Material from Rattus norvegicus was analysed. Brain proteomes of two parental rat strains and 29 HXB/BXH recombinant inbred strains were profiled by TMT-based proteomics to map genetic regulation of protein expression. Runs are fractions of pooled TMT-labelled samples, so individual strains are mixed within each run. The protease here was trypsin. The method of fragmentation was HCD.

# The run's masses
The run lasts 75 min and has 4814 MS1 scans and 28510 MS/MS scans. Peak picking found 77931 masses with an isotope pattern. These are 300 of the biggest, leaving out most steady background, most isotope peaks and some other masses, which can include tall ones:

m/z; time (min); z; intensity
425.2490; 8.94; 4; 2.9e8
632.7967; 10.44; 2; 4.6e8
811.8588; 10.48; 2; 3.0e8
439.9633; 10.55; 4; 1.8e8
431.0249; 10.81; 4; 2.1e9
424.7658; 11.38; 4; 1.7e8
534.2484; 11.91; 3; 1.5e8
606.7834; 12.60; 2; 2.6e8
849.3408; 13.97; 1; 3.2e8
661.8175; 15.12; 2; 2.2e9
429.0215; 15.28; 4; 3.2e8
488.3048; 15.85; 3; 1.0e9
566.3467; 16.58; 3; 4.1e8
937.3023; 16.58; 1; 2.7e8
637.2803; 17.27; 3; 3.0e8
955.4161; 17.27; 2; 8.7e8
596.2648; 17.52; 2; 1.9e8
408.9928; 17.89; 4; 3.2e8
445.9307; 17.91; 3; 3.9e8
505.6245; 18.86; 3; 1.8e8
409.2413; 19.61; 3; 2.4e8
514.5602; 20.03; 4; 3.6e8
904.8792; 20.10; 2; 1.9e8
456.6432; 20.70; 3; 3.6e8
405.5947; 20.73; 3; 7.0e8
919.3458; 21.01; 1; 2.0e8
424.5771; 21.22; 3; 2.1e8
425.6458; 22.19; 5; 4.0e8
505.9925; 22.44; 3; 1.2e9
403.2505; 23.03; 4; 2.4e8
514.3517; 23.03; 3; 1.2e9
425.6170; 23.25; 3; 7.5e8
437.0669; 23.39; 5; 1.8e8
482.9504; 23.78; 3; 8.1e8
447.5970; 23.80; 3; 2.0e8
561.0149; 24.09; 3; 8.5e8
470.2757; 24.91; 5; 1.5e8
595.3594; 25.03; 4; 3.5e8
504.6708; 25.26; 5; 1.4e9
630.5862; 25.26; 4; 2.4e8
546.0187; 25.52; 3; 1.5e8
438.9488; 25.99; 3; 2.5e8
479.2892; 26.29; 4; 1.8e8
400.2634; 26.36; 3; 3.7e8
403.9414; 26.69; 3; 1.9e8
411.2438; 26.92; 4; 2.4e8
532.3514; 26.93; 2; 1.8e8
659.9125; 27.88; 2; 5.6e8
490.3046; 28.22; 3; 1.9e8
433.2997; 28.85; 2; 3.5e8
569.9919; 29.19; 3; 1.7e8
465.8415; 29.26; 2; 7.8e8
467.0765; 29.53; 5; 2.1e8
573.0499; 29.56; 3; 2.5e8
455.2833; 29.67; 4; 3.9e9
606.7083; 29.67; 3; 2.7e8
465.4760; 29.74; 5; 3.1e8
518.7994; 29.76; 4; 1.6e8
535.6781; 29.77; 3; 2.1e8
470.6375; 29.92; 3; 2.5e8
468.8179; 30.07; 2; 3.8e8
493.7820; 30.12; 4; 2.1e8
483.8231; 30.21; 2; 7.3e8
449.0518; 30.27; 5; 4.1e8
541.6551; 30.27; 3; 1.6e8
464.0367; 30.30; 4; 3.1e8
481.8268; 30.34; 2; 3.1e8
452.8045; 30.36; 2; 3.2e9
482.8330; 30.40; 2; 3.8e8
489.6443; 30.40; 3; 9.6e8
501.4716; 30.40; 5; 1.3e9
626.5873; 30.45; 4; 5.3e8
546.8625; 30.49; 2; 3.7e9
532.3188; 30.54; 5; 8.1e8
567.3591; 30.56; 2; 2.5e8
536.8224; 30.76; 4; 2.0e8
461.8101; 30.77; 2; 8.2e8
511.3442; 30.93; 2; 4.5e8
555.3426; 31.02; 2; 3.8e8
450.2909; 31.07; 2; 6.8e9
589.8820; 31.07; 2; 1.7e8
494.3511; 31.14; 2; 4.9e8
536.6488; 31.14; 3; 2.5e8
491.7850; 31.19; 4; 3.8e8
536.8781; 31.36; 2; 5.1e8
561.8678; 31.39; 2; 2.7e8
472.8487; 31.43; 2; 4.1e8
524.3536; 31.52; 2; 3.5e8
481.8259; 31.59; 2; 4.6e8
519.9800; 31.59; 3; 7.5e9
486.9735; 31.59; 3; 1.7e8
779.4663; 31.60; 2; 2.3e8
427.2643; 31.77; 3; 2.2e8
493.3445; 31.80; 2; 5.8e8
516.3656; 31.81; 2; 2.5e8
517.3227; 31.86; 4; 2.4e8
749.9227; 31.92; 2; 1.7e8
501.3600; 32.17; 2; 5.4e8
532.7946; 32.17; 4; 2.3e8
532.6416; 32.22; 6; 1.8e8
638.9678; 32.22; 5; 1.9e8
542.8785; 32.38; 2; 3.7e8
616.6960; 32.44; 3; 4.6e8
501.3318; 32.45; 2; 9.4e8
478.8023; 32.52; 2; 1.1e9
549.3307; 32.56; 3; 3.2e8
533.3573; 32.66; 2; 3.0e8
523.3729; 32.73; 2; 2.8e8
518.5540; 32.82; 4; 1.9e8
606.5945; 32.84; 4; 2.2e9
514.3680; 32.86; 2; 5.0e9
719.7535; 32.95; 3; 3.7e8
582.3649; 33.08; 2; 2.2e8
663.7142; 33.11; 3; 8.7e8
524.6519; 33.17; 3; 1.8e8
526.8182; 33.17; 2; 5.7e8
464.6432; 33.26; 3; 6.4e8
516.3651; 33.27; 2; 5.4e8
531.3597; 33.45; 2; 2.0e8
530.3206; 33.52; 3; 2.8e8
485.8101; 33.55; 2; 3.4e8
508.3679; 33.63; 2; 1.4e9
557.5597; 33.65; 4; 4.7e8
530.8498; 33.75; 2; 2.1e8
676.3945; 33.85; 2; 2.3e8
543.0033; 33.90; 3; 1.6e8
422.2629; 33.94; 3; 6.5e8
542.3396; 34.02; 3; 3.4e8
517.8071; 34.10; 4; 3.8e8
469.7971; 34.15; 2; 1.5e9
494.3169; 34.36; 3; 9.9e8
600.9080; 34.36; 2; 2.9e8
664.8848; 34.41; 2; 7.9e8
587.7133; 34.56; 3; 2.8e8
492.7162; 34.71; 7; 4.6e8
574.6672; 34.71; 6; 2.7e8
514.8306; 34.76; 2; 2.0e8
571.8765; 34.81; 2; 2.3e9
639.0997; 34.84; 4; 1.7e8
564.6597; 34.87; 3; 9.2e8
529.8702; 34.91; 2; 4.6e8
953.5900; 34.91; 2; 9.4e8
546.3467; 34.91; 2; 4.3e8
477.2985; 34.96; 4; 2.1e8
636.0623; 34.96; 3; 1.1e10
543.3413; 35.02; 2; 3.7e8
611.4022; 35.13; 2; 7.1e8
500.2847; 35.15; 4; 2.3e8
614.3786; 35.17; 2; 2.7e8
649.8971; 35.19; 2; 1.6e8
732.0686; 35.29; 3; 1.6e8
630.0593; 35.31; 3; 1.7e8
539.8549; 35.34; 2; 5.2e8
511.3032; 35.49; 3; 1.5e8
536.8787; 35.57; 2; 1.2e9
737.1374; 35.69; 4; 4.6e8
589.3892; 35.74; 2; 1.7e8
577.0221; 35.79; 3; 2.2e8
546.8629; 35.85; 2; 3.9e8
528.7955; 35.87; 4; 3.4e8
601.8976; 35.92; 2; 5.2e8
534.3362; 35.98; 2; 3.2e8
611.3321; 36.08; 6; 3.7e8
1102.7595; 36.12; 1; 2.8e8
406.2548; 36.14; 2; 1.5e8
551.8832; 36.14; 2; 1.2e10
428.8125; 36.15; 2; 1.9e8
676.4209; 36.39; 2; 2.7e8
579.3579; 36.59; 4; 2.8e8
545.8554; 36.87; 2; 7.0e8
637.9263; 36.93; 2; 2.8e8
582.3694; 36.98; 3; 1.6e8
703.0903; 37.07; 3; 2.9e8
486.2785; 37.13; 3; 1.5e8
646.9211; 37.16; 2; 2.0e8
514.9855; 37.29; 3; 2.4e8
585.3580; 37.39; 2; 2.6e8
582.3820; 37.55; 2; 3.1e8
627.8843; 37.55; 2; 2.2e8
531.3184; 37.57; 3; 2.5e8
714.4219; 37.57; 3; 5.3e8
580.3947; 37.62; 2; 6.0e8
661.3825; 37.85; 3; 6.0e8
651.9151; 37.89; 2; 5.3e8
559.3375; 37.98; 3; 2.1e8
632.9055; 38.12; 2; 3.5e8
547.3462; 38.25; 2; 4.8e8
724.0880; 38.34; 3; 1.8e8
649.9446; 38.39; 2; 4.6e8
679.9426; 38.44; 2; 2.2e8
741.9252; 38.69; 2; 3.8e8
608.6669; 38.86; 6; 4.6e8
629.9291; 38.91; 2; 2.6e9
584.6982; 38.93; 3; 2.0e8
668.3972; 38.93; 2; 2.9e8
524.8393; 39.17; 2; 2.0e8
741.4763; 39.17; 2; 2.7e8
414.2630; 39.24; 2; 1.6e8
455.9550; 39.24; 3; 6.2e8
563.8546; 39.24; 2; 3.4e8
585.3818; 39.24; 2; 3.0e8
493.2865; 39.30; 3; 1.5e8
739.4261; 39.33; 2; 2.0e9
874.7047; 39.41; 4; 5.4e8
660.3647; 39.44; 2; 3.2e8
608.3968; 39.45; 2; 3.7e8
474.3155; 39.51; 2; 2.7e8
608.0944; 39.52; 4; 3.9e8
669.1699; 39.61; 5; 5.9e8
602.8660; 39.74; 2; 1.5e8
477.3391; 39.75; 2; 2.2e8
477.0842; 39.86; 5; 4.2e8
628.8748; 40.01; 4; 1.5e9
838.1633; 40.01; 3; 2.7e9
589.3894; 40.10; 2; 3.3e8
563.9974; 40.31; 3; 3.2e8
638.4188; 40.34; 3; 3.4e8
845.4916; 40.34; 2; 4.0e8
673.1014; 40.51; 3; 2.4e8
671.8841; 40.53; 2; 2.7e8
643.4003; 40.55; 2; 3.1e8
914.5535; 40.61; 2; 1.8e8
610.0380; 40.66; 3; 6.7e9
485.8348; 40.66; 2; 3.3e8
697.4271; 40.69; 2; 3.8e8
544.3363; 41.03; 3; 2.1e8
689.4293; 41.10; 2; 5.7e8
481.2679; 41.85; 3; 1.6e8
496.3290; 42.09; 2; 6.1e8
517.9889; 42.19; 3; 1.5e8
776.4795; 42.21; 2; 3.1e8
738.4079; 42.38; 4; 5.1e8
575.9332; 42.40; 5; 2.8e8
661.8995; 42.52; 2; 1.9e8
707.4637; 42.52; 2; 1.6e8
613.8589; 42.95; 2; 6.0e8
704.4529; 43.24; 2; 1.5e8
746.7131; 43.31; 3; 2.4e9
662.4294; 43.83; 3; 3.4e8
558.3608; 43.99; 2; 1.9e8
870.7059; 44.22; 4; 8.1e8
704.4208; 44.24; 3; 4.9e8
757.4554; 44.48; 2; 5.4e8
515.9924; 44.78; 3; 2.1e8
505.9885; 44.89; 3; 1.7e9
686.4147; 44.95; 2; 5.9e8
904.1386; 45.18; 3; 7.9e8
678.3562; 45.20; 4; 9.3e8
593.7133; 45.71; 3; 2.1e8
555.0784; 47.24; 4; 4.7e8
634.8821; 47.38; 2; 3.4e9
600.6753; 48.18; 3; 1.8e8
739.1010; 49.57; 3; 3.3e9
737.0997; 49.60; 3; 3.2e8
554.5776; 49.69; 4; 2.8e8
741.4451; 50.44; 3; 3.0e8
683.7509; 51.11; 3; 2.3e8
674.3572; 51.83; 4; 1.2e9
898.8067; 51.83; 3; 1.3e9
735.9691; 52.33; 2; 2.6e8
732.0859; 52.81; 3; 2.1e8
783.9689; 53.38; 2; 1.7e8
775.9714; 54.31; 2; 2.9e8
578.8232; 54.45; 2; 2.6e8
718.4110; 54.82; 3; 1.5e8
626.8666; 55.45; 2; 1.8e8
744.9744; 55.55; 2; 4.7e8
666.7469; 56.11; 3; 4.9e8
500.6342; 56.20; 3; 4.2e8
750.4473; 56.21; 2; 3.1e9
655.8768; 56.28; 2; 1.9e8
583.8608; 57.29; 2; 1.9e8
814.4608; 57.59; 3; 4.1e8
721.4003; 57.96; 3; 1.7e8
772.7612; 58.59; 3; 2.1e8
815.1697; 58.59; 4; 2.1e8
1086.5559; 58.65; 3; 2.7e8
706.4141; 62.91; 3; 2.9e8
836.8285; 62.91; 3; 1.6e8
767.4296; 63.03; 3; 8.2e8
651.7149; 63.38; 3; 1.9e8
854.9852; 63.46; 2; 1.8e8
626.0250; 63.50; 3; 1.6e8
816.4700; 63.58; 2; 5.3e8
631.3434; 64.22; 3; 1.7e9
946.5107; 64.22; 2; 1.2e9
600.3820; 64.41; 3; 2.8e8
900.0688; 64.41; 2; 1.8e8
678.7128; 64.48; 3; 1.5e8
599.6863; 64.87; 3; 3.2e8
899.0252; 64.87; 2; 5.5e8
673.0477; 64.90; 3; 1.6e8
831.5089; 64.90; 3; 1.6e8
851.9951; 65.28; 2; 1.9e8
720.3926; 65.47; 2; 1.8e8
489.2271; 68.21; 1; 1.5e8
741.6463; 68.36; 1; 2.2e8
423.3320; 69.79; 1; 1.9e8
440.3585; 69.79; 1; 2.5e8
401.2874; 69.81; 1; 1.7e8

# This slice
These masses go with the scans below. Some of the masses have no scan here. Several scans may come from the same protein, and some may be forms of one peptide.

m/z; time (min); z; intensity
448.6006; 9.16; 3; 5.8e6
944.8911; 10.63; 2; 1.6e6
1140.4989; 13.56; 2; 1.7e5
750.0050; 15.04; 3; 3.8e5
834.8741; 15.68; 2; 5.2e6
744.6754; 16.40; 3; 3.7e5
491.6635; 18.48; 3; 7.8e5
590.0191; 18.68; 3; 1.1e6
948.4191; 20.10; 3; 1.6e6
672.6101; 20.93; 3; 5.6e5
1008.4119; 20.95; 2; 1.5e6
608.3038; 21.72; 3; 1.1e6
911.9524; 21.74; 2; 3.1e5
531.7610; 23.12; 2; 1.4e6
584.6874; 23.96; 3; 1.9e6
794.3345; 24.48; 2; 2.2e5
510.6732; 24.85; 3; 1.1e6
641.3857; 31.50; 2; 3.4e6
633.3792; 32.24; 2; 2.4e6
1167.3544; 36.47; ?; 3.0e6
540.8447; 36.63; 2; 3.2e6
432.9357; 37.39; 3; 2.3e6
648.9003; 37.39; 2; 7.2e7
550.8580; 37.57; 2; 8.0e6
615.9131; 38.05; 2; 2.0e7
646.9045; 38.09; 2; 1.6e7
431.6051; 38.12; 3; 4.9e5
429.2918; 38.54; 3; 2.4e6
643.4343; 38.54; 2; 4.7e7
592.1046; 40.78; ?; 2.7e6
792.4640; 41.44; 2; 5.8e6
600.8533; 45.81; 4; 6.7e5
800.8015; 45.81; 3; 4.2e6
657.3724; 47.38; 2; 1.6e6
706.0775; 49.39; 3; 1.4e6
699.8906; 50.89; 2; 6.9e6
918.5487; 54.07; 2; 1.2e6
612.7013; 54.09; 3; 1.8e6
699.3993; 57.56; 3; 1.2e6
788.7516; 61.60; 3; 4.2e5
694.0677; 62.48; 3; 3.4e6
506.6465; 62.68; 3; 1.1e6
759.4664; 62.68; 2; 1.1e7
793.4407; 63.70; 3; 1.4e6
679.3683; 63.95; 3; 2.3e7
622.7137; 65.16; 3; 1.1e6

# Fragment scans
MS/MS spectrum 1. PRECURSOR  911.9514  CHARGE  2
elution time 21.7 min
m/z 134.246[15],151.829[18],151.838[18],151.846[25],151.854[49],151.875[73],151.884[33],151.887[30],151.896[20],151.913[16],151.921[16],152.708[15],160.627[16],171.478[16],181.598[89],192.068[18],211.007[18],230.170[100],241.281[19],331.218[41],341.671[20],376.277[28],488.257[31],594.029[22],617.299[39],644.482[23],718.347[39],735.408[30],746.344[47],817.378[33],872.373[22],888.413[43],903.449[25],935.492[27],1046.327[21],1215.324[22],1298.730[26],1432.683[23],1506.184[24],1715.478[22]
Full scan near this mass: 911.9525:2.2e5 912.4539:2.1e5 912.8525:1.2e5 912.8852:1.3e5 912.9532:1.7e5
Ions assigned: whole tag at 230.17, b4 at 746.34, b6 at 888.41, a1 at 331.22, b3 at 617.30, a4 at 718.35, b5 at 817.38, b2 at 488.26, y4 at 735.41, y1 at 376.28, y6 at 935.49
Proposed peptides:
1) (tmt)-EEEEAAAETEEK(tmt) [0.99]

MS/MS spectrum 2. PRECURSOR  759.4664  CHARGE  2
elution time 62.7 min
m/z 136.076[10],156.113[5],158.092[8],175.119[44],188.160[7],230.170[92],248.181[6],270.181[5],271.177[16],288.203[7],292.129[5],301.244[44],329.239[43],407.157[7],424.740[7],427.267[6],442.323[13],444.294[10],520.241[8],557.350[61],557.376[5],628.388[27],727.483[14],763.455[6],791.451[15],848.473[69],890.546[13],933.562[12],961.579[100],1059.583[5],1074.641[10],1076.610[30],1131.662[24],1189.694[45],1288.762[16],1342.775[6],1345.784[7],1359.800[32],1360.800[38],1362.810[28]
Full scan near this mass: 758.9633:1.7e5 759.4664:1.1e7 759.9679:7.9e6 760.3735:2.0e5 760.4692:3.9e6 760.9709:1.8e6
Ions assigned: y9 at 961.58, whole tag at 230.17, b6 at 848.47, b3 at 557.35, y11 at 1189.69, a1 at 301.24, y1 at 175.12, b1 at 329.24, y10 at 1076.61, b4 at 628.39, b9 at 1131.66, y2-NH3 at 271.18, b5 at 791.45, y7 at 727.48, y8 at 890.55, b2 at 442.32, y4 at 444.29, b8 at 1074.64, Y immonium at 136.08, y1-NH3 at 158.09, y2 at 288.20, int DAYG at 407.16, a5 at 763.46, y4-NH3 at 427.27, int AYG at 292.13, y5 at 557.38, y10-NH3 at 1059.58, int LGV at 270.18
Proposed peptides:
1) (tmt)-VLDAYGLLGVLR [0.99]

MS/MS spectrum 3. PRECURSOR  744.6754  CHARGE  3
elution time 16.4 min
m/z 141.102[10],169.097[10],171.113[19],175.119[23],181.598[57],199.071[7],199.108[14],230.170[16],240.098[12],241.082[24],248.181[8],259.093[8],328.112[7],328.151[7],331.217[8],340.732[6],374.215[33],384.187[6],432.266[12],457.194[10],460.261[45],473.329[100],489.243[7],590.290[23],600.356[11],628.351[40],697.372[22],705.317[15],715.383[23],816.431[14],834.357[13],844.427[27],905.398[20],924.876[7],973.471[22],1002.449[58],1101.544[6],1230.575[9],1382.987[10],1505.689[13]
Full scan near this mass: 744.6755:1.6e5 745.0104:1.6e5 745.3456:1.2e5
Ions assigned: y9 at 1002.45, b2 at 460.26, b4 at 628.35, y3 at 374.22, b6 at 844.43, int EE-H2O at 241.08, y5 at 590.29, y1 at 175.12, b5 at 715.38, b7 at 973.47, b5-H2O at 697.37, y8 at 905.40, whole tag at 230.17, y6 at 705.32, a6 at 816.43, y7 at 834.36, a2 at 432.27, a4 at 600.36, int PA-CO at 141.10, int PA at 169.10, b9 at 1230.58, int EE at 259.09, b1 at 331.22, y4 at 489.24
Proposed peptides:
1) (tmt)-TEPASEEQEPAEDTDQAR [0.99]

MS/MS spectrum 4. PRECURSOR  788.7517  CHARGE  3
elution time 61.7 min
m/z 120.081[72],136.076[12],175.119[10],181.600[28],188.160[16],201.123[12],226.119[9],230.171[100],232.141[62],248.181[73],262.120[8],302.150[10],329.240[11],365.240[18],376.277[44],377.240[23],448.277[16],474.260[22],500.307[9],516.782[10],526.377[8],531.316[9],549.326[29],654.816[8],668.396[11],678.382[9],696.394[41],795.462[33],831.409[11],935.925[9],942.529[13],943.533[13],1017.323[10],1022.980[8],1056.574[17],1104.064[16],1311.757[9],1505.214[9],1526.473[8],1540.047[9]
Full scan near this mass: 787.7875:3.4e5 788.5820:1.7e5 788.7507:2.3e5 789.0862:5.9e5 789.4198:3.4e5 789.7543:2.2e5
Ions assigned: whole tag at 230.17, F immonium at 120.08, y2 at 232.14, b4 at 696.39, b5 at 795.46, b3 at 549.33, b1 at 377.24, y6++ at 474.26, b7 at 1056.57, b2 at 448.28, b6 iso1 at 943.53, b6 at 942.53, a4 at 668.40, y1 at 175.12, b3-H2O at 531.32, b4-H2O at 678.38, int FN at 262.12
Proposed peptides:
1) (tmt)-FATFVFNVFDENK(tmt)DGR [0.99]

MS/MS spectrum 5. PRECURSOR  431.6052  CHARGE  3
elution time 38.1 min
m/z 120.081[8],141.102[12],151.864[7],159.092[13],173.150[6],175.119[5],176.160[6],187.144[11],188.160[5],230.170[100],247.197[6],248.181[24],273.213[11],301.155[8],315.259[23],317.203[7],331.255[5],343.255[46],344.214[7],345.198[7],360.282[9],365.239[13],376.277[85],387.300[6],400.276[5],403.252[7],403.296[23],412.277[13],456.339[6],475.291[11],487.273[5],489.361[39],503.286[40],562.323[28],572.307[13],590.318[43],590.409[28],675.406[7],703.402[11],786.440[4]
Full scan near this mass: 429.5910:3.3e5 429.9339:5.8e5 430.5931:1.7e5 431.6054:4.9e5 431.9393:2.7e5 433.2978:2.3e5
Ions assigned: whole tag at 230.17, y1 at 376.28, b1 at 343.26, b3 at 590.32, b2 at 503.29, y2 at 489.36, a3 at 562.32, y3 at 590.41, a1 at 315.26, b3-H2O at 572.31, a2 at 475.29, b4 at 703.40, a4 at 675.41, b5-H2O at 786.44
Proposed peptides:
1) (tmt)-LC(cam)SLTLK(tmt) [0.90]

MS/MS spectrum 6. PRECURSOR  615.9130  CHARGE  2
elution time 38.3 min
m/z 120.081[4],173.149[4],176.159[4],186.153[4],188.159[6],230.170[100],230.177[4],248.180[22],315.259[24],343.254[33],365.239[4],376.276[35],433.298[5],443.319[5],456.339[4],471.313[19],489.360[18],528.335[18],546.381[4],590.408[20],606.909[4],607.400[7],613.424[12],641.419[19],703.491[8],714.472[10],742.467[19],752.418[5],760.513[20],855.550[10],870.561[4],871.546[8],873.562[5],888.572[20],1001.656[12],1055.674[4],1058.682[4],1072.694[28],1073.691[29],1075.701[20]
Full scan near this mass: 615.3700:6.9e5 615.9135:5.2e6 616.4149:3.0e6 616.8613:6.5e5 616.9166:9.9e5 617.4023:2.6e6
Ions assigned: whole tag at 230.17, y1 at 376.28, b1 at 343.25, a1 at 315.26, y5 at 760.51, y3 at 590.41, y6 at 888.57, b4 at 641.42, b5 at 742.47, b2 at 471.31, b3 at 528.34, y2 at 489.36, a4 at 613.42, a5 at 714.47, b6 at 855.55, y4 at 703.49, y6-NH3 at 871.55, parent-NH3++ at 607.40, a2 at 443.32, parent-H2O++ at 606.91, y6-H2O at 870.56
Proposed peptides:
1) (tmt)-LQGLTLK(tmt) [0.90]

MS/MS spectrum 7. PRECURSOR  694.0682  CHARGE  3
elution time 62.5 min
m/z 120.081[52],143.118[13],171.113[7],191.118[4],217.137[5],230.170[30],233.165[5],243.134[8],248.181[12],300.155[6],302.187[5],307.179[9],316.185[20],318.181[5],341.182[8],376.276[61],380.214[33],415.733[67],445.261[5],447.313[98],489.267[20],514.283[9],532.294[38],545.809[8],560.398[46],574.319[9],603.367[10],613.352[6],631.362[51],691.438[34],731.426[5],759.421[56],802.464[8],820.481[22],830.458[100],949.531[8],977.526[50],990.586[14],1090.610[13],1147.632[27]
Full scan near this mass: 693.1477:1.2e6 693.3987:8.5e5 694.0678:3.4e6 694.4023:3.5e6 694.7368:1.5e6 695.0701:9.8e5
Ions assigned: b6 at 830.46, y2 at 447.31, y1 at 376.28, b5 at 759.42, F immonium at 120.08, b4 at 631.36, b7 at 977.53, y3 at 560.40, b3 at 532.29, y4 at 691.44, whole tag at 230.17, b9 at 1147.63, y5 at 820.48, y7 at 990.59, int LG-CO at 143.12, b8 at 1090.61, a4 at 603.37, b3-H2O at 514.28, a7 at 949.53, y5-H2O at 802.46, int LE at 243.13, int LG at 171.11, int GLE at 300.16, b4-H2O at 613.35, int FLG at 318.18, b2 at 445.26, a5 at 731.43
Proposed peptides:
1) (tmt)-TNSVQAFLGLEMLAK(tmt) [0.99]

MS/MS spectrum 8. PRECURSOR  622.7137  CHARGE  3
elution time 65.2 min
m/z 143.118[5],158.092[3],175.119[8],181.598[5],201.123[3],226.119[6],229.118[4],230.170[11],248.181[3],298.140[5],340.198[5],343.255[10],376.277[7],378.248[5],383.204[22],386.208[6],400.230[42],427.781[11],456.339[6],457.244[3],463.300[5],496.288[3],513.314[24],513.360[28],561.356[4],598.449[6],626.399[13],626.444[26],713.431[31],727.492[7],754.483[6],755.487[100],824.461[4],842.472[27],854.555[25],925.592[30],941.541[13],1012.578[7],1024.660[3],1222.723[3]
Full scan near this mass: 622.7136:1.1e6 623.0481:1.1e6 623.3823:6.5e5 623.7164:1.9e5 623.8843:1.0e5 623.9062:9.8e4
Ions assigned: b5 at 755.49, y4 at 400.23, y7 at 713.43, b7 at 925.59, b3 at 513.36, y8 at 842.47, b4 at 626.44, b6 at 854.56, y5 at 513.31, y4-NH3 at 383.20, y9 at 941.54, y6 at 626.40, whole tag at 230.17, b1 at 343.26, y1 at 175.12, a5 at 727.49, y10 at 1012.58, b2 at 456.34, a4 at 598.45, int PGA at 226.12, y8-H2O at 824.46, int EV at 229.12, int SL at 201.12, y1-NH3 at 158.09, b8 at 1024.66, b10-H2O at 1222.72, y5-NH3 at 496.29
Proposed peptides:
1) (tmt)-ILGIEVAVESLLPGAR [0.99]

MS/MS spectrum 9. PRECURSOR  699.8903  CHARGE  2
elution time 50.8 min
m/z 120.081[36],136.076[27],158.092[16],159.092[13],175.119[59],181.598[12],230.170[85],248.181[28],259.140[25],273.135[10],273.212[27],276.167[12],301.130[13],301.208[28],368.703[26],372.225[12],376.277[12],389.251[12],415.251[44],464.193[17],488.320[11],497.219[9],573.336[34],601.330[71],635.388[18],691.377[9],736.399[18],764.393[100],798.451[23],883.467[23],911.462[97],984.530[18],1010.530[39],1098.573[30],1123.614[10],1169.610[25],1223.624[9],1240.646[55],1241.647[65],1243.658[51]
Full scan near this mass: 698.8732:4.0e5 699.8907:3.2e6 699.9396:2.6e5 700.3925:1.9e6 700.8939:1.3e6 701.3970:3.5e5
Ions assigned: b4 at 764.39, b5 at 911.46, whole tag at 230.17, b3 at 601.33, y1 at 175.12, b2 at 415.25, b6 at 1010.53, F immonium at 120.08, a3 at 573.34, y8 at 1098.57, b1 at 301.21, a1 at 273.21, Y immonium at 136.08, y2-NH3 at 259.14, a5 at 883.47, y6 at 798.45, y7 at 984.53, a4 at 736.40, y5 at 635.39, int NWY at 464.19, y1-NH3 at 158.09, int NW at 301.13, W immonium at 159.09, y2 at 276.17, y3-NH3 at 372.23, y3 at 389.25, y4 at 488.32, int NW-CO at 273.14, b7 at 1123.61, parent-NH3++ at 691.38, int WYF at 497.22
Proposed peptides:
1) (tmt)-ANWYFVLTR [0.99]

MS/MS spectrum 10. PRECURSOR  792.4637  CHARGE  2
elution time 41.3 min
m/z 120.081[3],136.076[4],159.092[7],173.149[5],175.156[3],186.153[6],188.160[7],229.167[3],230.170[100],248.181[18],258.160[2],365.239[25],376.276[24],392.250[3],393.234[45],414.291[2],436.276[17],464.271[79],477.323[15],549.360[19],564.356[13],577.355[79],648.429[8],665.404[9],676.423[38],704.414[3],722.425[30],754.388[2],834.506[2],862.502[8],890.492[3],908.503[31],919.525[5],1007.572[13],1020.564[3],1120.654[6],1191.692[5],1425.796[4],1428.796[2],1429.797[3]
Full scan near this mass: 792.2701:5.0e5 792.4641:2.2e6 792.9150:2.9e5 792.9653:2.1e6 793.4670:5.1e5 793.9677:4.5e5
Ions assigned: whole tag at 230.17, b2 at 464.27, b3 at 577.36, b1 at 393.23, b4 at 676.42, y6 at 908.50, y5 at 722.43, a1 at 365.24, y1 at 376.28, a3 at 549.36, a2 at 436.28, y2 at 477.32, y7 at 1007.57, y3 at 564.36, y4 at 665.40, a4 at 648.43, b5 at 862.50, W immonium at 159.09, y8 at 1120.65, b6 at 919.53, y9 at 1191.69, Y immonium at 136.08, b7 at 1020.56, y6-H2O at 890.49, y5-H2O at 704.41, a5 at 834.51
Proposed peptides:
1) (tmt)-YALVWGTSTK(tmt) [0.99]

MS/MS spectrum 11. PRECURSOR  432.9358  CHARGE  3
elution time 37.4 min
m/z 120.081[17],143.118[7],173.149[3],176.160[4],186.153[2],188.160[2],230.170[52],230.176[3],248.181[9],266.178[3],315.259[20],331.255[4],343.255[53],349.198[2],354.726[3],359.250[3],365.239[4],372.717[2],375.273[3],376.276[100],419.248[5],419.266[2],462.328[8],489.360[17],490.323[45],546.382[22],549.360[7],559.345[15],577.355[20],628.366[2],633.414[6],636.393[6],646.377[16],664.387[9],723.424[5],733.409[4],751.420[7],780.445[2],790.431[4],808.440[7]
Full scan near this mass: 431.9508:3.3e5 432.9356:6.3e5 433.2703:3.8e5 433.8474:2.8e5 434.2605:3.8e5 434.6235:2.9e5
Ions assigned: y1 at 376.28, b1 at 343.26, whole tag at 230.17, b2 at 490.32, y3 at 546.38, b3 at 577.36, a1 at 315.26, y2 at 489.36, F immonium at 120.08, b4-H2O at 646.38, b3-H2O at 559.35, b4 at 664.39, a2 at 462.33, a3 at 549.36, b6 at 808.44, b5 at 751.42, a4 at 636.39, y4 at 633.41, a5 at 723.42, b5-H2O at 733.41, b6-H2O at 790.43, y1-NH3 at 359.25, a6 at 780.45
Proposed peptides:
1) (tmt)-LFSSSGLK(tmt) [0.99]

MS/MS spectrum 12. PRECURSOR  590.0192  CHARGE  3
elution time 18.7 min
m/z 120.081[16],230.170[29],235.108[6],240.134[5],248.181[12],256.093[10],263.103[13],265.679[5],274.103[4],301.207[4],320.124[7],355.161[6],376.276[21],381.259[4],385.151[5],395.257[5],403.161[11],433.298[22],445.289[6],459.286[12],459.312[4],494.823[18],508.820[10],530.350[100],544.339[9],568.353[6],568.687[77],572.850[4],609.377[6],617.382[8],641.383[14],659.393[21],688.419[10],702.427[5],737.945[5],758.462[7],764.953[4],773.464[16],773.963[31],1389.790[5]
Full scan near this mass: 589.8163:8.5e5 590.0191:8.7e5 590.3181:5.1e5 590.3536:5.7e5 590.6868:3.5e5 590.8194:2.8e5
Ions assigned: parent-CH4SO+++ at 568.69, whole tag at 230.17, y1 at 376.28, b4++ at 459.29, b5++ at 508.82, y5-CH4SO at 688.42, b6++ at 544.34, y4-CH4SO at 617.38, b3++ at 395.26, b7++ at 572.85, y2-CH4SO at 459.31, b1 at 301.21
Proposed peptides:
1) (tmt)-AMK(tmt)QVAGTM(ox)K(tmt) [0.90]

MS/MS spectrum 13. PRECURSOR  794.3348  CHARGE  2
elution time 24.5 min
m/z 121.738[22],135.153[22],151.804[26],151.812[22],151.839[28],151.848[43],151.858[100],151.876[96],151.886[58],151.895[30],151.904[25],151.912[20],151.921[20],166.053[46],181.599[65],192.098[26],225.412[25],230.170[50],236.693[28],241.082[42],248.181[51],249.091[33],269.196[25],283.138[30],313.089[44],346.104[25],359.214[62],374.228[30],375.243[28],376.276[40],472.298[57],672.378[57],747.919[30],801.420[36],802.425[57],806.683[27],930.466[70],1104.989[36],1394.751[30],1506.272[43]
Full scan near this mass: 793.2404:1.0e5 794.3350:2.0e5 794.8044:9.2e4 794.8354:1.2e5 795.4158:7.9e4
Ions assigned: b6 at 930.47, b1 at 359.21, b2 at 472.30, b4 at 672.38, whole tag at 230.17, y1 at 166.05, y2 at 313.09, b5 at 801.42, y2-CH4SO at 249.09
Proposed peptides:
1) (tmt)-EIAEEEEESM(ox)M(ox) [0.99]

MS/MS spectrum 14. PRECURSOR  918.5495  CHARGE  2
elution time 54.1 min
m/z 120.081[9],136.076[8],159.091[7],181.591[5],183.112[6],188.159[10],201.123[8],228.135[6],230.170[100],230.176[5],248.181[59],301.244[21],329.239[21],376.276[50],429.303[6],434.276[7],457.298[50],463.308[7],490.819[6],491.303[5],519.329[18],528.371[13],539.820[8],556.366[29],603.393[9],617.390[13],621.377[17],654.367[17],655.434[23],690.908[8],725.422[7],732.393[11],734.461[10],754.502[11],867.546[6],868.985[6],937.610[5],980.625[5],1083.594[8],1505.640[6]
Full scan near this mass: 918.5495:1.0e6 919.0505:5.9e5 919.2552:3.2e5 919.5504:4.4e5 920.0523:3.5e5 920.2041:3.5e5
Ions assigned: whole tag at 230.17, b2 at 457.30, y1 at 376.28, b3 at 556.37, b4 at 655.43, b1 at 329.24, a1 at 301.24, y3 at 654.37, a3 at 528.37, b5 at 754.50, Y immonium at 136.08, int VT at 201.12, int VT-H2O at 183.11, a2 at 429.30, int QV at 228.14, y2 at 491.30
Proposed peptides:
1) (tmt)-VQVVVTVLDYDK(tmt) [0.99]

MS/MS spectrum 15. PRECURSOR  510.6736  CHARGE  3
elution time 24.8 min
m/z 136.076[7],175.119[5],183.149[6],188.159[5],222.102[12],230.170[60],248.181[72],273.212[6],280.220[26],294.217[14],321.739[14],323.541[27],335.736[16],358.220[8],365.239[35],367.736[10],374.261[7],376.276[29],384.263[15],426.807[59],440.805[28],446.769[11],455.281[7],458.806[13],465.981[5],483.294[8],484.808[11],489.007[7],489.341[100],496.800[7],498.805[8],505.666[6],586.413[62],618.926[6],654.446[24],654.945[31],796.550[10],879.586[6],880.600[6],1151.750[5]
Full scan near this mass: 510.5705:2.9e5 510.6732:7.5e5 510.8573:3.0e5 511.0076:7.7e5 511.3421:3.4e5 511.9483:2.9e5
Ions assigned: parent-CH4SO+++ at 489.34, y3 at 586.41, whole tag at 230.17, y1 at 376.28, b1++ at 294.22, y5 at 796.55, b2++ at 367.74, b4-CH4SO at 880.60, y6-CH4SO at 879.59
Proposed peptides:
1) (tmt)-K(tmt)M(ox)PLPLK(tmt) [0.90]

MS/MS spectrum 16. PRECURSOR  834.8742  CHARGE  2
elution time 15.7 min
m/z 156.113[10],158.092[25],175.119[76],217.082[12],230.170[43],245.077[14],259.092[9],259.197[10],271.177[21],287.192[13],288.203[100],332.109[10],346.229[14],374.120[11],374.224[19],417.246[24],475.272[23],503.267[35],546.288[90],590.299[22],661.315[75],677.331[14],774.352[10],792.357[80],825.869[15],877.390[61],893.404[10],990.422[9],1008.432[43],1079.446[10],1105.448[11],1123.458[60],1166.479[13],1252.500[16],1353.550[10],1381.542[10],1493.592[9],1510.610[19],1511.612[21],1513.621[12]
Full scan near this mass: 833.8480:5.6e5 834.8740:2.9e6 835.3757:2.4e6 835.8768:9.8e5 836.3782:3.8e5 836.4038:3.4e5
Ions assigned: y2 at 288.20, y4 at 546.29, b6 at 792.36, y1 at 175.12, y5 at 661.32, y7 at 877.39, b9 at 1123.46, whole tag at 230.17, b8 at 1008.43, b3 at 503.27, y1-NH3 at 158.09, y3 at 417.25, a3 at 475.27, b4 at 590.30, y2-NH3 at 271.18, b2 at 374.22, b10 at 1252.50, parent-H2O++ at 825.87, a2 at 346.23, int DE at 245.08, b5 at 677.33, y10 at 1166.48, b1 at 287.19, int SE at 217.08, int DEE at 374.12, b9-H2O at 1105.45, a11 at 1353.55, a1 at 259.20, b6-H2O at 774.35, b11 at 1381.54, b7 at 893.40, y9 at 1079.45, int DTD at 332.11, int EE at 259.09, b8-H2O at 990.42
Proposed peptides:
1) (tmt)-GSESSDTDDEELR [0.99]

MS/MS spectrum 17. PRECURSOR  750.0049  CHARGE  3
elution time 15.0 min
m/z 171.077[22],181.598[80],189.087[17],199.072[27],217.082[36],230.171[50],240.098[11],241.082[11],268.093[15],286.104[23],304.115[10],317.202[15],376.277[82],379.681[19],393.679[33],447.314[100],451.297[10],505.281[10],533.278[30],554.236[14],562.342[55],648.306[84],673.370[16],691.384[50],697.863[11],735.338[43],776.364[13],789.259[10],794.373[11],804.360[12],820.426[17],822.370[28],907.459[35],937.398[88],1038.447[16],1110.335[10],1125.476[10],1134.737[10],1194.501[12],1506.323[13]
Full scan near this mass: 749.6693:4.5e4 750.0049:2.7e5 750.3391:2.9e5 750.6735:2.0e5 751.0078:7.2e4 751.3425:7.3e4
Ions assigned: y2 at 447.31, b7 at 937.40, b4 at 648.31, y1 at 376.28, y3 at 562.34, whole tag at 230.17, y4 at 691.38, b5 at 735.34, int SE at 217.08, y6 at 907.46, b3 at 533.28, b6 at 822.37, int SE-H2O at 199.07, int SDT-H2O at 286.10, int TS-H2O at 171.08, int TS at 189.09, y5 at 820.43, y4-H2O at 673.37, b8 at 1038.45, b1 at 317.20, b10-H2O at 1194.50, b6-H2O at 804.36, a6 at 794.37, int SDT at 304.12, a3 at 505.28, b9 at 1125.48
Proposed peptides:
1) (tmt)-SSEDSSDTSSESEEDAK(tmt) [0.99]

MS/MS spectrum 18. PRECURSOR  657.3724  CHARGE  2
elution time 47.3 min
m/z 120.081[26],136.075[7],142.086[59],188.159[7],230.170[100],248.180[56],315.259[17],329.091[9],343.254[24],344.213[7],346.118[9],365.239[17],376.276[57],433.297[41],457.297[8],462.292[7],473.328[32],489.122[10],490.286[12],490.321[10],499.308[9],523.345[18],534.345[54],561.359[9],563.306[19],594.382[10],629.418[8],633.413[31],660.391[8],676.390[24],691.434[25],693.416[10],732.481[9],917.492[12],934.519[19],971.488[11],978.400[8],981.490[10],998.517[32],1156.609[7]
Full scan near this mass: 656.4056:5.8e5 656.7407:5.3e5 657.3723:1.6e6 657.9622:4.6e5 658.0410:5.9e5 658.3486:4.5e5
Ions assigned: whole tag at 230.17, y1 at 376.28, F immonium at 120.08, b1 at 343.25, a1 at 315.26, y6 at 971.49, b2 at 490.32, b3 at 561.36
Proposed peptides:
1) (tmt)-IFAMMDK(tmt) [0.95]

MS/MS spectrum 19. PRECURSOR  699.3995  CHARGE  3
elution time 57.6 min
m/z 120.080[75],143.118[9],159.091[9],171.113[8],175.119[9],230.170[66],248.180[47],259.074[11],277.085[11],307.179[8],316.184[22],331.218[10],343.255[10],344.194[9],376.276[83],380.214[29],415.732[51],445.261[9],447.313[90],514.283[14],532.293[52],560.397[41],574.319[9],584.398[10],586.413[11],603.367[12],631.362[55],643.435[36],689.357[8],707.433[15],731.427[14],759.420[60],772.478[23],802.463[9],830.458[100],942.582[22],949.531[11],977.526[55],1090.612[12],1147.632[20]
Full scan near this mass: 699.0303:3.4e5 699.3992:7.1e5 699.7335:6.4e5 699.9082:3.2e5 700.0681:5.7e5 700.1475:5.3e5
Against scan 7, this peptide measures about 15.99 Da heavier. Recurring here: that scan's b5, b6, b7, b8, b9, y1, y2 and y3. Moved by the same mass: scan 7's y4 to 707.43.
Ions assigned: b6 at 830.46, y2 at 447.31, y1 at 376.28, F immonium at 120.08, whole tag at 230.17, b5 at 759.42, b4 at 631.36, b7 at 977.53, b3 at 532.29, y3 at 560.40, y4-CH4SO at 643.44, y5-CH4SO at 772.48, y7-CH4SO at 942.58, b9 at 1147.63, y4 at 707.43, b3-H2O at 514.28, a5 at 731.43, a4 at 603.37, b8 at 1090.61, int EM(ox)-H2O at 259.07, int EM(ox) at 277.09, a7 at 949.53, b1 at 331.22, b2 at 445.26, a6 at 802.46, int LG-CO at 143.12, int LG at 171.11
Proposed peptides:
1) (tmt)-TNSVQAFLGLEM(ox)LAK(tmt) [0.99]

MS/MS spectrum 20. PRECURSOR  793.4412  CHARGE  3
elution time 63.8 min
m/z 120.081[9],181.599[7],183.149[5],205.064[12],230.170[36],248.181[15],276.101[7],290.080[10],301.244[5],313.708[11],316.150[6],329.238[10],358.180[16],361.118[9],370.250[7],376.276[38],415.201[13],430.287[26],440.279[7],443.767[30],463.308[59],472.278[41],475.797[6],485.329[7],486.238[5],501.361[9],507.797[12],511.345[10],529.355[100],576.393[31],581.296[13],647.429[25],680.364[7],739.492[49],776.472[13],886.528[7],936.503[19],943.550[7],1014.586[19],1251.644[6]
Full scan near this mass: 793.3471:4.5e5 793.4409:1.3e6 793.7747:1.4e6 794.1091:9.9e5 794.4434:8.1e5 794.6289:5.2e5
Ions assigned: b3 at 529.36, y2 at 463.31, b5 at 739.49, y1 at 376.28, whole tag at 230.17, y3 at 576.39, b2 at 430.29, y4 at 647.43, y6 at 936.50, b8 at 1014.59, int PLM(ox) at 358.18, y5 at 776.47, int PLM(ox)G at 415.20, int M(ox)G at 205.06, b3-H2O at 511.35, b1 at 329.24, int C(cam)E at 290.08, a3 at 501.36, int C(cam)EA at 361.12, b7 at 943.55, int M(ox)GA at 276.10, b6 at 886.53, int ISD at 316.15, y9 at 1251.64, a1 at 301.24, int PLM(ox)GA at 486.24
Proposed peptides:
1) (tmt)-VTVPLM(ox)GAISDLC(cam)EALSK(tmt) [0.99]

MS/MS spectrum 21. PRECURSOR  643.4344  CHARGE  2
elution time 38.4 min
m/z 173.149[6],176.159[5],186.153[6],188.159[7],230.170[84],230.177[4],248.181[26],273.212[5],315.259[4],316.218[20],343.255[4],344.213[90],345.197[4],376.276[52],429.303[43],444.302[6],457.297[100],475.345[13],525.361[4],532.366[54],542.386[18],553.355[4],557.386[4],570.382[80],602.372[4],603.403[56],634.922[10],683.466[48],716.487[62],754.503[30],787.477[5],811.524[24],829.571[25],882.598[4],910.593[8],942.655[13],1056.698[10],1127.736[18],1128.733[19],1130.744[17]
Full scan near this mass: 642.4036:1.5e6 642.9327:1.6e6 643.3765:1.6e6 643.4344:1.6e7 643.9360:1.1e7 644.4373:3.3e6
Ions assigned: b2 at 457.30, b1 at 344.21, whole tag at 230.17, b3 at 570.38, y5 at 716.49, y4 at 603.40, y3 at 532.37, y1 at 376.28, b4 at 683.47, a2 at 429.30, b5 at 754.50, y6 at 829.57, b6 at 811.52, a1 at 316.22, a3 at 542.39, y2 at 475.35, y7 at 942.66, parent-NH3++ at 634.92, b7 at 910.59, a7 at 882.60, b3-NH3 at 553.36
Proposed peptides:
1) (tmt)-NLILAGVK(tmt) [0.99]

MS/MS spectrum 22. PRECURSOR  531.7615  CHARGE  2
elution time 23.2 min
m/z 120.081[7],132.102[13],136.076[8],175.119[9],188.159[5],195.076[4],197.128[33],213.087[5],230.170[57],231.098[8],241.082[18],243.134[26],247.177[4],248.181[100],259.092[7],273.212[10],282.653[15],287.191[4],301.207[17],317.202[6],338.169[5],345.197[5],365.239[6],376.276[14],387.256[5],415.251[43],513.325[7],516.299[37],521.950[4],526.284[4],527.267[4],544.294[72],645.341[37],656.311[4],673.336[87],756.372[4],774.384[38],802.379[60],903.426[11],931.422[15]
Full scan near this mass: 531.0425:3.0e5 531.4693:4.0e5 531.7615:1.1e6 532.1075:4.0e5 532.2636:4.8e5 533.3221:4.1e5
Ions assigned: b4 at 673.34, b3 at 544.29, b5 at 802.38, whole tag at 230.17, b2 at 415.25, a5 at 774.38, a4 at 645.34, a3 at 516.30, y2-H2O at 243.13, int EE-H2O at 241.08, b1 at 301.21, b6 at 931.42, y1 at 132.10, a6 at 903.43, a1 at 273.21, int EE-CO at 231.10, int EE at 259.09, a2 at 387.26, b3-H2O at 526.28, b3-NH3 at 527.27, b4-NH3 at 656.31
Proposed peptides:
1) (tmt)-ANEEEEI [0.99]

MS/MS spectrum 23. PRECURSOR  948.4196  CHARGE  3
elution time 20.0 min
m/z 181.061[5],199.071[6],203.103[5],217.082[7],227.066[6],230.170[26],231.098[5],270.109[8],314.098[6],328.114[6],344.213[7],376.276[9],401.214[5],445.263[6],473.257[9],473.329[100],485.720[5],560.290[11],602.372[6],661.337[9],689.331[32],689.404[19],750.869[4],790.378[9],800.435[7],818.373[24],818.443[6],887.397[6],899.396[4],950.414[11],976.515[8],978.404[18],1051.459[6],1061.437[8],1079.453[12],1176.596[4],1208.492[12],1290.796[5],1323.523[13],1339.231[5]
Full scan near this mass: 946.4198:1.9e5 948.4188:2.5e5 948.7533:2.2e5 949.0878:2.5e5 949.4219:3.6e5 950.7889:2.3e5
Ions assigned: y2 at 473.33, b4 at 689.33, whole tag at 230.17, b5 at 818.37, y4 at 689.40, b6 at 978.40, b9 at 1323.52, b7 at 1079.45, b8 at 1208.49, b3 at 560.29, a6 at 950.41, a4 at 661.34, y1 at 376.28, b2 at 473.26, a5 at 790.38, y7 at 976.52, b7-H2O at 1061.44, int ES at 217.08, b1 at 344.21, y5-H2O at 800.44, y3 at 602.37, a7 at 1051.46, a2 at 445.26, int ES-H2O at 199.07, y5 at 818.44, int TE-CO at 203.10, int TE at 231.10, y5-NH3++ at 401.21, y9 at 1176.60
Proposed peptides:
1) (tmt)-NESEEC(cam)TEDTDQAEGTESEPK(tmt) [0.99]

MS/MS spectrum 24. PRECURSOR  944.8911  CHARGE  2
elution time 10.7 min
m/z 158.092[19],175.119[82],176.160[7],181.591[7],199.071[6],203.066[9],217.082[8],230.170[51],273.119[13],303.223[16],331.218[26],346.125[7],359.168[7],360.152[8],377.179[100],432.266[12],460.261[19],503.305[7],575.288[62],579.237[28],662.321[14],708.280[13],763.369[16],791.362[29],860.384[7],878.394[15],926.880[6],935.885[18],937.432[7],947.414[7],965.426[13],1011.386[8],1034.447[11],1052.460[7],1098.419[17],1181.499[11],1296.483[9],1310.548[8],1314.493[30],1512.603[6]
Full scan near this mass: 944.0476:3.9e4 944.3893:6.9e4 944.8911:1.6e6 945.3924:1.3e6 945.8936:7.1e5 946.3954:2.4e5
Ions assigned: y3 at 377.18, y1 at 175.12, b3 at 575.29, whole tag at 230.17, y12 at 1314.49, b5 at 791.36, y5 at 579.24, b1 at 331.22, b2 at 460.26, y1-NH3 at 158.09, parent-H2O++ at 935.89, y10 at 1098.42, a5 at 763.37, a1 at 303.22, b6 at 878.39, b4 at 662.32, b7 at 965.43, y6 at 708.28, y2-NH3 at 273.12, a2 at 432.27, b9 at 1181.50, b8-H2O at 1034.45, int DS at 203.07, y12-H2O at 1296.48, y3-NH3 at 360.15, b10 at 1310.55, y9 at 1011.39, int SE at 217.08, a7 at 937.43, int SEE at 346.13, b6-H2O at 860.38, b7-H2O at 947.41, y3-H2O at 359.17, b8 at 1052.46, int SE-H2O at 199.07, b12 at 1512.60
Proposed peptides:
1) (tmt)-TEDSESSSEESDSDR [0.99]

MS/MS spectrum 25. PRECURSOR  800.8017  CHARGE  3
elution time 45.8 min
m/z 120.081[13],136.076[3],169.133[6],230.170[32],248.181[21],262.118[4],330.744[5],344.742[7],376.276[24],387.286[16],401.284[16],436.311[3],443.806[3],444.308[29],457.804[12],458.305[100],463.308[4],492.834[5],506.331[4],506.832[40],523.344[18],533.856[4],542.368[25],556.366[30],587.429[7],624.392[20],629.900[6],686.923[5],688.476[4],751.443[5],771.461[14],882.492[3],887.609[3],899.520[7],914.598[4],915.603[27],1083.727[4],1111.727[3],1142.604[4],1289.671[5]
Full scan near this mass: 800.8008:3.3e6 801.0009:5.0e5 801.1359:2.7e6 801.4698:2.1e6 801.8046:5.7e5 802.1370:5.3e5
Ions assigned: b4++ at 458.31, b5++ at 506.83, whole tag at 230.17, b6++ at 556.37, b4 at 915.60, y1 at 376.28, y3 at 624.39, y2 at 523.34, b3++ at 401.28, y4 at 771.46, F immonium at 120.08, b2++ at 344.74, b1 at 587.43, y5 at 899.52, b7++ at 629.90, b8++ at 686.92, y8 at 1289.67, b9++ at 751.44, y7 at 1142.60, b2 at 688.48, a6 at 1083.73, int FN at 262.12, y5-NH3 at 882.49, b6 at 1111.73, a4 at 887.61
Proposed peptides:
1) (tmt)-K(tmt)TLNPVFNEQFTFK(tmt) [0.99]

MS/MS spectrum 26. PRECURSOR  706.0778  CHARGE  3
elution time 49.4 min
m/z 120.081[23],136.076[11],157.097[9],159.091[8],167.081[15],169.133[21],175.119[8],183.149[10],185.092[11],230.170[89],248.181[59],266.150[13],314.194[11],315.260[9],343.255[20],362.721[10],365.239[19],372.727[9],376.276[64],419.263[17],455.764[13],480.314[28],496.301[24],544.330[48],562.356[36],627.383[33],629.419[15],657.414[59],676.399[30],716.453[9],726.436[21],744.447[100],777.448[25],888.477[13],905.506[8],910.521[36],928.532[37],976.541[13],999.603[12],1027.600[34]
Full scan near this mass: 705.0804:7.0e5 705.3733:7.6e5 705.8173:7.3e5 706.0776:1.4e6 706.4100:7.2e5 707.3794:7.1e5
Ions assigned: b5 at 744.45, whole tag at 230.17, y1 at 376.28, b4 at 657.41, b3 at 544.33, b7 at 928.53, b7-H2O at 910.52, y2 at 562.36, b8 at 1027.60, y3 at 676.40, y4 at 777.45, b5-H2O at 726.44, b1 at 343.26, a4 at 629.42, int SP-H2O at 167.08, y6 at 976.54, y5-NH3 at 888.48, a8 at 999.60, int SP at 185.09, a1 at 315.26, a5 at 716.45, int SP-CO at 157.10, W immonium at 159.09, y5 at 905.51
Proposed peptides:
1) (tmt)-LSNLSPSVIAQTNWK(tmt) [0.99]

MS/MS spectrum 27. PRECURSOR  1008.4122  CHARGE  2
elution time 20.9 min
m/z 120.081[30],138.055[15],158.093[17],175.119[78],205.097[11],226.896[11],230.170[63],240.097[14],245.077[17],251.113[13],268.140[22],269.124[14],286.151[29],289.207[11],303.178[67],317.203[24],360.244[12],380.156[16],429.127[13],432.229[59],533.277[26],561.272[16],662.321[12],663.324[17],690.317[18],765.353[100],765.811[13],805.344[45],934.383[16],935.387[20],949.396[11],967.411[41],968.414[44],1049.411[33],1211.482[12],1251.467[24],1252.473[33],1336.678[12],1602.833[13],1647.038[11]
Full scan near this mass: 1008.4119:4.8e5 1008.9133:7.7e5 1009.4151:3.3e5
Ions assigned: y6 at 765.35, y1 at 175.12, y2 at 303.18, whole tag at 230.17, b2 at 432.23, b5 at 805.34, y8 iso1 at 968.41, y8 at 967.41, b9 iso1 at 1252.47, b7 at 1049.41, F immonium at 120.08, y2-NH3 at 286.15, a3 at 533.28, b1 at 317.20, b9 at 1251.47, b4 at 690.32, y1-NH3 at 158.09, int DE at 245.08, b6 at 934.38, b3 at 561.27, a4 at 662.32, y10 at 1211.48, a1 at 289.21, y8-H2O at 949.40, int FG at 205.10
Proposed peptides:
1) (tmt)-SDEEDEDSDFGEEQR [0.98]

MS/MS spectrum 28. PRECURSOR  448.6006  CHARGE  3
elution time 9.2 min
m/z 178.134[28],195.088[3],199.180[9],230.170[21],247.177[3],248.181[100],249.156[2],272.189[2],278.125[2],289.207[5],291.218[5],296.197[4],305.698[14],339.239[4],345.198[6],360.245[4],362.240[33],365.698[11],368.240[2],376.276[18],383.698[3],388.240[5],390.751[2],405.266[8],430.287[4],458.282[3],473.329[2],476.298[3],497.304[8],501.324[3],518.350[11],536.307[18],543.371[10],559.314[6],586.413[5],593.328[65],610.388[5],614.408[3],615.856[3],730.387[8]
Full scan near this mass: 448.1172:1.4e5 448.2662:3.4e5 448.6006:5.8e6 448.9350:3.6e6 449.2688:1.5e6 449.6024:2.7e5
Ions assigned: y3 at 593.33, whole tag at 230.17, y1 at 376.28, y2 at 536.31, y4++ at 365.70, b3 at 543.37, y4 at 730.39, a4 at 586.41, b4 at 614.41
Proposed peptides:
1) (tmt)-IISAHGC(cam)K(tmt) [0.98]

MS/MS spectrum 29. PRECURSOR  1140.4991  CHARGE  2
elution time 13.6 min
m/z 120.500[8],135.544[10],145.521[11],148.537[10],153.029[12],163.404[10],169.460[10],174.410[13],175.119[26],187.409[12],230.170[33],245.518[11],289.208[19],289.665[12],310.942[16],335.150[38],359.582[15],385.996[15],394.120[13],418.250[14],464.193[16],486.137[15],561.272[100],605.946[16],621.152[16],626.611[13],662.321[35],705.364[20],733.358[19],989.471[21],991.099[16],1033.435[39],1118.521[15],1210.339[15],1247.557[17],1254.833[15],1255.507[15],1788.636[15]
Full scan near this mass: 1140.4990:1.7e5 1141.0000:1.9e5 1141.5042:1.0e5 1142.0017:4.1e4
Ions assigned: b3 at 561.27, y8 at 1033.44, y2 at 335.15, b4 at 662.32, whole tag at 230.17, y1 at 175.12, b7 at 989.47, a5 at 705.36, a1 at 289.21, b5 at 733.36, b9 at 1247.56, y3 at 464.19, b8 at 1118.52, a2 at 418.25
Proposed peptides:
1) (tmt)-SEDTAQQEEPSQQEEC(cam)R [0.99]

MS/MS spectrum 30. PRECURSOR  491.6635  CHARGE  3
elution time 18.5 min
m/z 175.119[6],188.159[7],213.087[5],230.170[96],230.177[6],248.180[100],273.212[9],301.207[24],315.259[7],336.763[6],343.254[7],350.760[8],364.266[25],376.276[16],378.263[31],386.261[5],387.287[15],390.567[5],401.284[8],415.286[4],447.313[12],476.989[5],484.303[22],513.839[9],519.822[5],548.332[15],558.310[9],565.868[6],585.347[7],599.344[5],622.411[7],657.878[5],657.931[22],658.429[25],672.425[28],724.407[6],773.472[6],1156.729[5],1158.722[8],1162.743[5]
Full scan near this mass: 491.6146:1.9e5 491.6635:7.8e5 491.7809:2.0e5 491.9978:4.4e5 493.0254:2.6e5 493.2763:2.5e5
Ions assigned: whole tag at 230.17, y4 at 672.43, y1 at 376.28, y2 at 447.31, b5++ at 513.84, b3++ at 401.28, b2++ at 350.76, a1 at 315.26, b1 at 343.25, y5 at 773.47, y6++ at 565.87
Proposed peptides:
1) (tmt)-LK(tmt)TPQAK(tmt) [0.98]

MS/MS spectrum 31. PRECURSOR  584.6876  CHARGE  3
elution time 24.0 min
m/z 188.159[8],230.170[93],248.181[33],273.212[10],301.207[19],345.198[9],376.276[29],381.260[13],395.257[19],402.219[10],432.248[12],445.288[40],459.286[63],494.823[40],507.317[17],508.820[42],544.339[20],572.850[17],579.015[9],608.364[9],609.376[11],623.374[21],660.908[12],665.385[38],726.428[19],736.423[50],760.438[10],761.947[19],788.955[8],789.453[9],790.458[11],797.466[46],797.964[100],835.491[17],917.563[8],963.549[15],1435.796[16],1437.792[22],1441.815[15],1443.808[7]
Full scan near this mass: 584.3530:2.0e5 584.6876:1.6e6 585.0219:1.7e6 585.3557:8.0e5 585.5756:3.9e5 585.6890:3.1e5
Compared with scan 12, the neutral mass is about 15.99 Da lighter. Recurring here: scan 12's b1, b3++, b4++, b5++, b6++, b7++ and y1.
Ions assigned: whole tag at 230.17, b4++ at 459.29, y5 at 736.42, b5++ at 508.82, y4 at 665.39, y1 at 376.28, b8++ at 623.37, b6++ at 544.34, b3++ at 395.26, b1 at 301.21, y9++ at 726.43, b7++ at 572.85, y2 at 507.32, y6 at 835.49, y7 at 963.55, b2 at 432.25, y8++ at 660.91, a1 at 273.21, parent-NH3+++ at 579.02, y3 at 608.36, b4 at 917.56
Proposed peptides:
1) (tmt)-AMK(tmt)QVAGTMK(tmt) [0.99]

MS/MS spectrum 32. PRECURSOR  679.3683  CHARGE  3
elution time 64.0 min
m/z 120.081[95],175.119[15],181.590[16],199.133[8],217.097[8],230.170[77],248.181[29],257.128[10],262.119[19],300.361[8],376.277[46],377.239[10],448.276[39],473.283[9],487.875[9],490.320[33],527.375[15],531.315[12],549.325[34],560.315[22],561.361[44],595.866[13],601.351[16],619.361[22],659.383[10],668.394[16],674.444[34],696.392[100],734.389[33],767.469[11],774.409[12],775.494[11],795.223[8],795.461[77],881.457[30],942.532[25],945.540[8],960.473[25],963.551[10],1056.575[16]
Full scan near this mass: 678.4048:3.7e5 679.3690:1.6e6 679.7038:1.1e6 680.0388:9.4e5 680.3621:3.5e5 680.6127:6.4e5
Compared with scan 4, the neutral mass is about 328.15 Da lighter. Recurring here: scan 4's b1, b2, b3, b4, b5, b6 and b7.
Ions assigned: b4 at 696.39, F immonium at 120.08, whole tag at 230.17, b5 at 795.46, y1 at 376.28, b2 at 448.28, b3 at 549.33, y4 at 734.39, y2 at 490.32, y5 at 881.46, b6 at 942.53, y3 at 619.36, int FN at 262.12, b7 at 1056.58, a4 at 668.39, y3-H2O at 601.35, b3-H2O at 531.32, a5 at 767.47, b1 at 377.24
Proposed peptides:
1) (tmt)-FATFVFNVFDENK(tmt) [0.99]
Probably co-isolated: (tmt)-FALITWIGEDVSGLQR, 3+, precursor 678.71. Ions: y1 at 175.12, y4 at 473.28, y5 at 560.32, b3 at 561.36, y6 at 659.38, b4 at 674.44, y7 at 774.41, b5 at 775.49, y9 at 960.47

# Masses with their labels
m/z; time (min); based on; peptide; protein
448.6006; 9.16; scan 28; (tmt)-IISAHGC(cam)K(tmt); Atp1a3
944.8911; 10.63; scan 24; (tmt)-TEDSESSSEESDSDR; Treacher Collins Franceschetti syndrome 1, homolog (Predicted), isoform CRA_a (A6IXE0)
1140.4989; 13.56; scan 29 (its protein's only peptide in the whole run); (tmt)-SEDTAQQEEPSQQEEC(cam)R; Zscan18 (rests on one peptide)
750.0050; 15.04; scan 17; (tmt)-SSEDSSDTSSESEEDAK(tmt); Treacher Collins Franceschetti syndrome 1, homolog (Predicted), isoform CRA_a (A6IXE0)
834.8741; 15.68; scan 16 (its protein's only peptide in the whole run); (tmt)-GSESSDTDDEELR; Pnisr (rests on one peptide)
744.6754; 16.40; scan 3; (tmt)-TEPASEEQEPAEDTDQAR; Akap12
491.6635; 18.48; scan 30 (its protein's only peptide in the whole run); (tmt)-LK(tmt)TPQAK(tmt); Atpaf2 (rests on one peptide)
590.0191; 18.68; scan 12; (tmt)-AMK(tmt)QVAGTM(ox)K(tmt); Atp5f1a
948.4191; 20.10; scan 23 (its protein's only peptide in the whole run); (tmt)-NESEEC(cam)TEDTDQAEGTESEPK(tmt); Zbtb20 (rests on one peptide)
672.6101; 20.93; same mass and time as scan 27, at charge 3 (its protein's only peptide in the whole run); (tmt)-SDEEDEDSDFGEEQR; Gpam (rests on one peptide)
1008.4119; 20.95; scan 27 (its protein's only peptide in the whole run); (tmt)-SDEEDEDSDFGEEQR; Gpam (rests on one peptide)
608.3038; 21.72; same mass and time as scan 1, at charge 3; (tmt)-EEEEAAAETEEK(tmt); Flii
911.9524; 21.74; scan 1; (tmt)-EEEEAAAETEEK(tmt); Flii
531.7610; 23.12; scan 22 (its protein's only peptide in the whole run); (tmt)-ANEEEEI; Smyd5 (rests on one peptide)
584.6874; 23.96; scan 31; (tmt)-AMK(tmt)QVAGTMK(tmt); Atp5f1a
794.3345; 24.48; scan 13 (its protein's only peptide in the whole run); (tmt)-EIAEEEEESM(ox)M(ox); Slc6a7 (rests on one peptide)
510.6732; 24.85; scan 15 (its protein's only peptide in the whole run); (tmt)-K(tmt)M(ox)PLPLK(tmt); Farsb (rests on one peptide)
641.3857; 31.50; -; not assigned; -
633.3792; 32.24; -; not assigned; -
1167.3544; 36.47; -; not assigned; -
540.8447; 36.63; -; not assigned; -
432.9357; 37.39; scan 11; (tmt)-LFSSSGLK(tmt); Akap12
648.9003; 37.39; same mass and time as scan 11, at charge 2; (tmt)-LFSSSGLK(tmt); Akap12
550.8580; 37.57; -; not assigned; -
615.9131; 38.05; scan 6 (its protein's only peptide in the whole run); (tmt)-LQGLTLK(tmt); Grid1 (rests on one peptide)
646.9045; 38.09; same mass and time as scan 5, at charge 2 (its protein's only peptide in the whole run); (tmt)-LC(cam)SLTLK(tmt); Pacs2 (rests on one peptide)
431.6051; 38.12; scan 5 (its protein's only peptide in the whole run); (tmt)-LC(cam)SLTLK(tmt); Pacs2 (rests on one peptide)
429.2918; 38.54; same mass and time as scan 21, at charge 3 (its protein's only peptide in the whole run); (tmt)-NLILAGVK(tmt); Sae1 (rests on one peptide)
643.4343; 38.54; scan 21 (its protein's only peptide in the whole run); (tmt)-NLILAGVK(tmt); Sae1 (rests on one peptide)
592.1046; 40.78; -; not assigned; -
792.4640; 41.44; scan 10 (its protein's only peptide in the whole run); (tmt)-YALVWGTSTK(tmt); Drg2 (rests on one peptide)
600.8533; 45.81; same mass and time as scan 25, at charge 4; (tmt)-K(tmt)TLNPVFNEQFTFK(tmt); Syt1
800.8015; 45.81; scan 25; (tmt)-K(tmt)TLNPVFNEQFTFK(tmt); Syt1
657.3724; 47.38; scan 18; (tmt)-IFAMMDK(tmt); Ncs1
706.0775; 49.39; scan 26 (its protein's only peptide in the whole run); (tmt)-LSNLSPSVIAQTNWK(tmt); Dennd5a (rests on one peptide)
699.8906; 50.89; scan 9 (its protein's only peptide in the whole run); (tmt)-ANWYFVLTR; Acadm (rests on one peptide)
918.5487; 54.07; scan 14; (tmt)-VQVVVTVLDYDK(tmt); Syt1 (or a close relative)
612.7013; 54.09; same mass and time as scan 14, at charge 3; (tmt)-VQVVVTVLDYDK(tmt); Syt1 (or a close relative)
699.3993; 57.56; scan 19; (tmt)-TNSVQAFLGLEM(ox)LAK(tmt); Synj1
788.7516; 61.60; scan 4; (tmt)-FATFVFNVFDENK(tmt)DGR; Ncs1
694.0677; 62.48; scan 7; (tmt)-TNSVQAFLGLEMLAK(tmt); Synj1
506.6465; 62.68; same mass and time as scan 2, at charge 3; (tmt)-VLDAYGLLGVLR; Synj1
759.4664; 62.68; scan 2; (tmt)-VLDAYGLLGVLR; Synj1
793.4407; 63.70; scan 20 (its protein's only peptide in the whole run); (tmt)-VTVPLM(ox)GAISDLC(cam)EALSK(tmt); Usp4 (rests on one peptide)
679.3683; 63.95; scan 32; (tmt)-FATFVFNVFDENK(tmt); Ncs1
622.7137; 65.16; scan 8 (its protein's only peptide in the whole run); (tmt)-ILGIEVAVESLLPGAR; Jcad (rests on one peptide)

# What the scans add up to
- Scans 2, 7 and 19: 2 peptides of Synaptojanin-1 (Synj1, Q62910). These scans cover residues 56-67 and 390-404 of its 1574 residues.
- Scans 3 and 11: 2 peptides of A-kinase anchor protein 12 (Akap12, Q5QD51). These scans cover residues 331-348 and 505-512 of its 1687 residues.
- Scans 4, 18 and 32: 3 peptides of Neuronal calcium sensor 1 (Ncs1, P62168). These scans cover residues 64-79 and 152-158 of its 190 residues.
- Scans 14 and 25: 2 peptides of Synaptotagmin-1 (Syt1, P21707). These scans cover residues 200-213 and 355-366 of its 421 residues. 1 of the peptides could also come from a close relative.
- Scans 17 and 24: 2 peptides of Treacher Collins Franceschetti syndrome 1, homolog (Predicted), isoform CRA_a (Tcof1_predicted, A6IXE0). These scans cover residues 817-831 and 1025-1041 of its 1395 residues.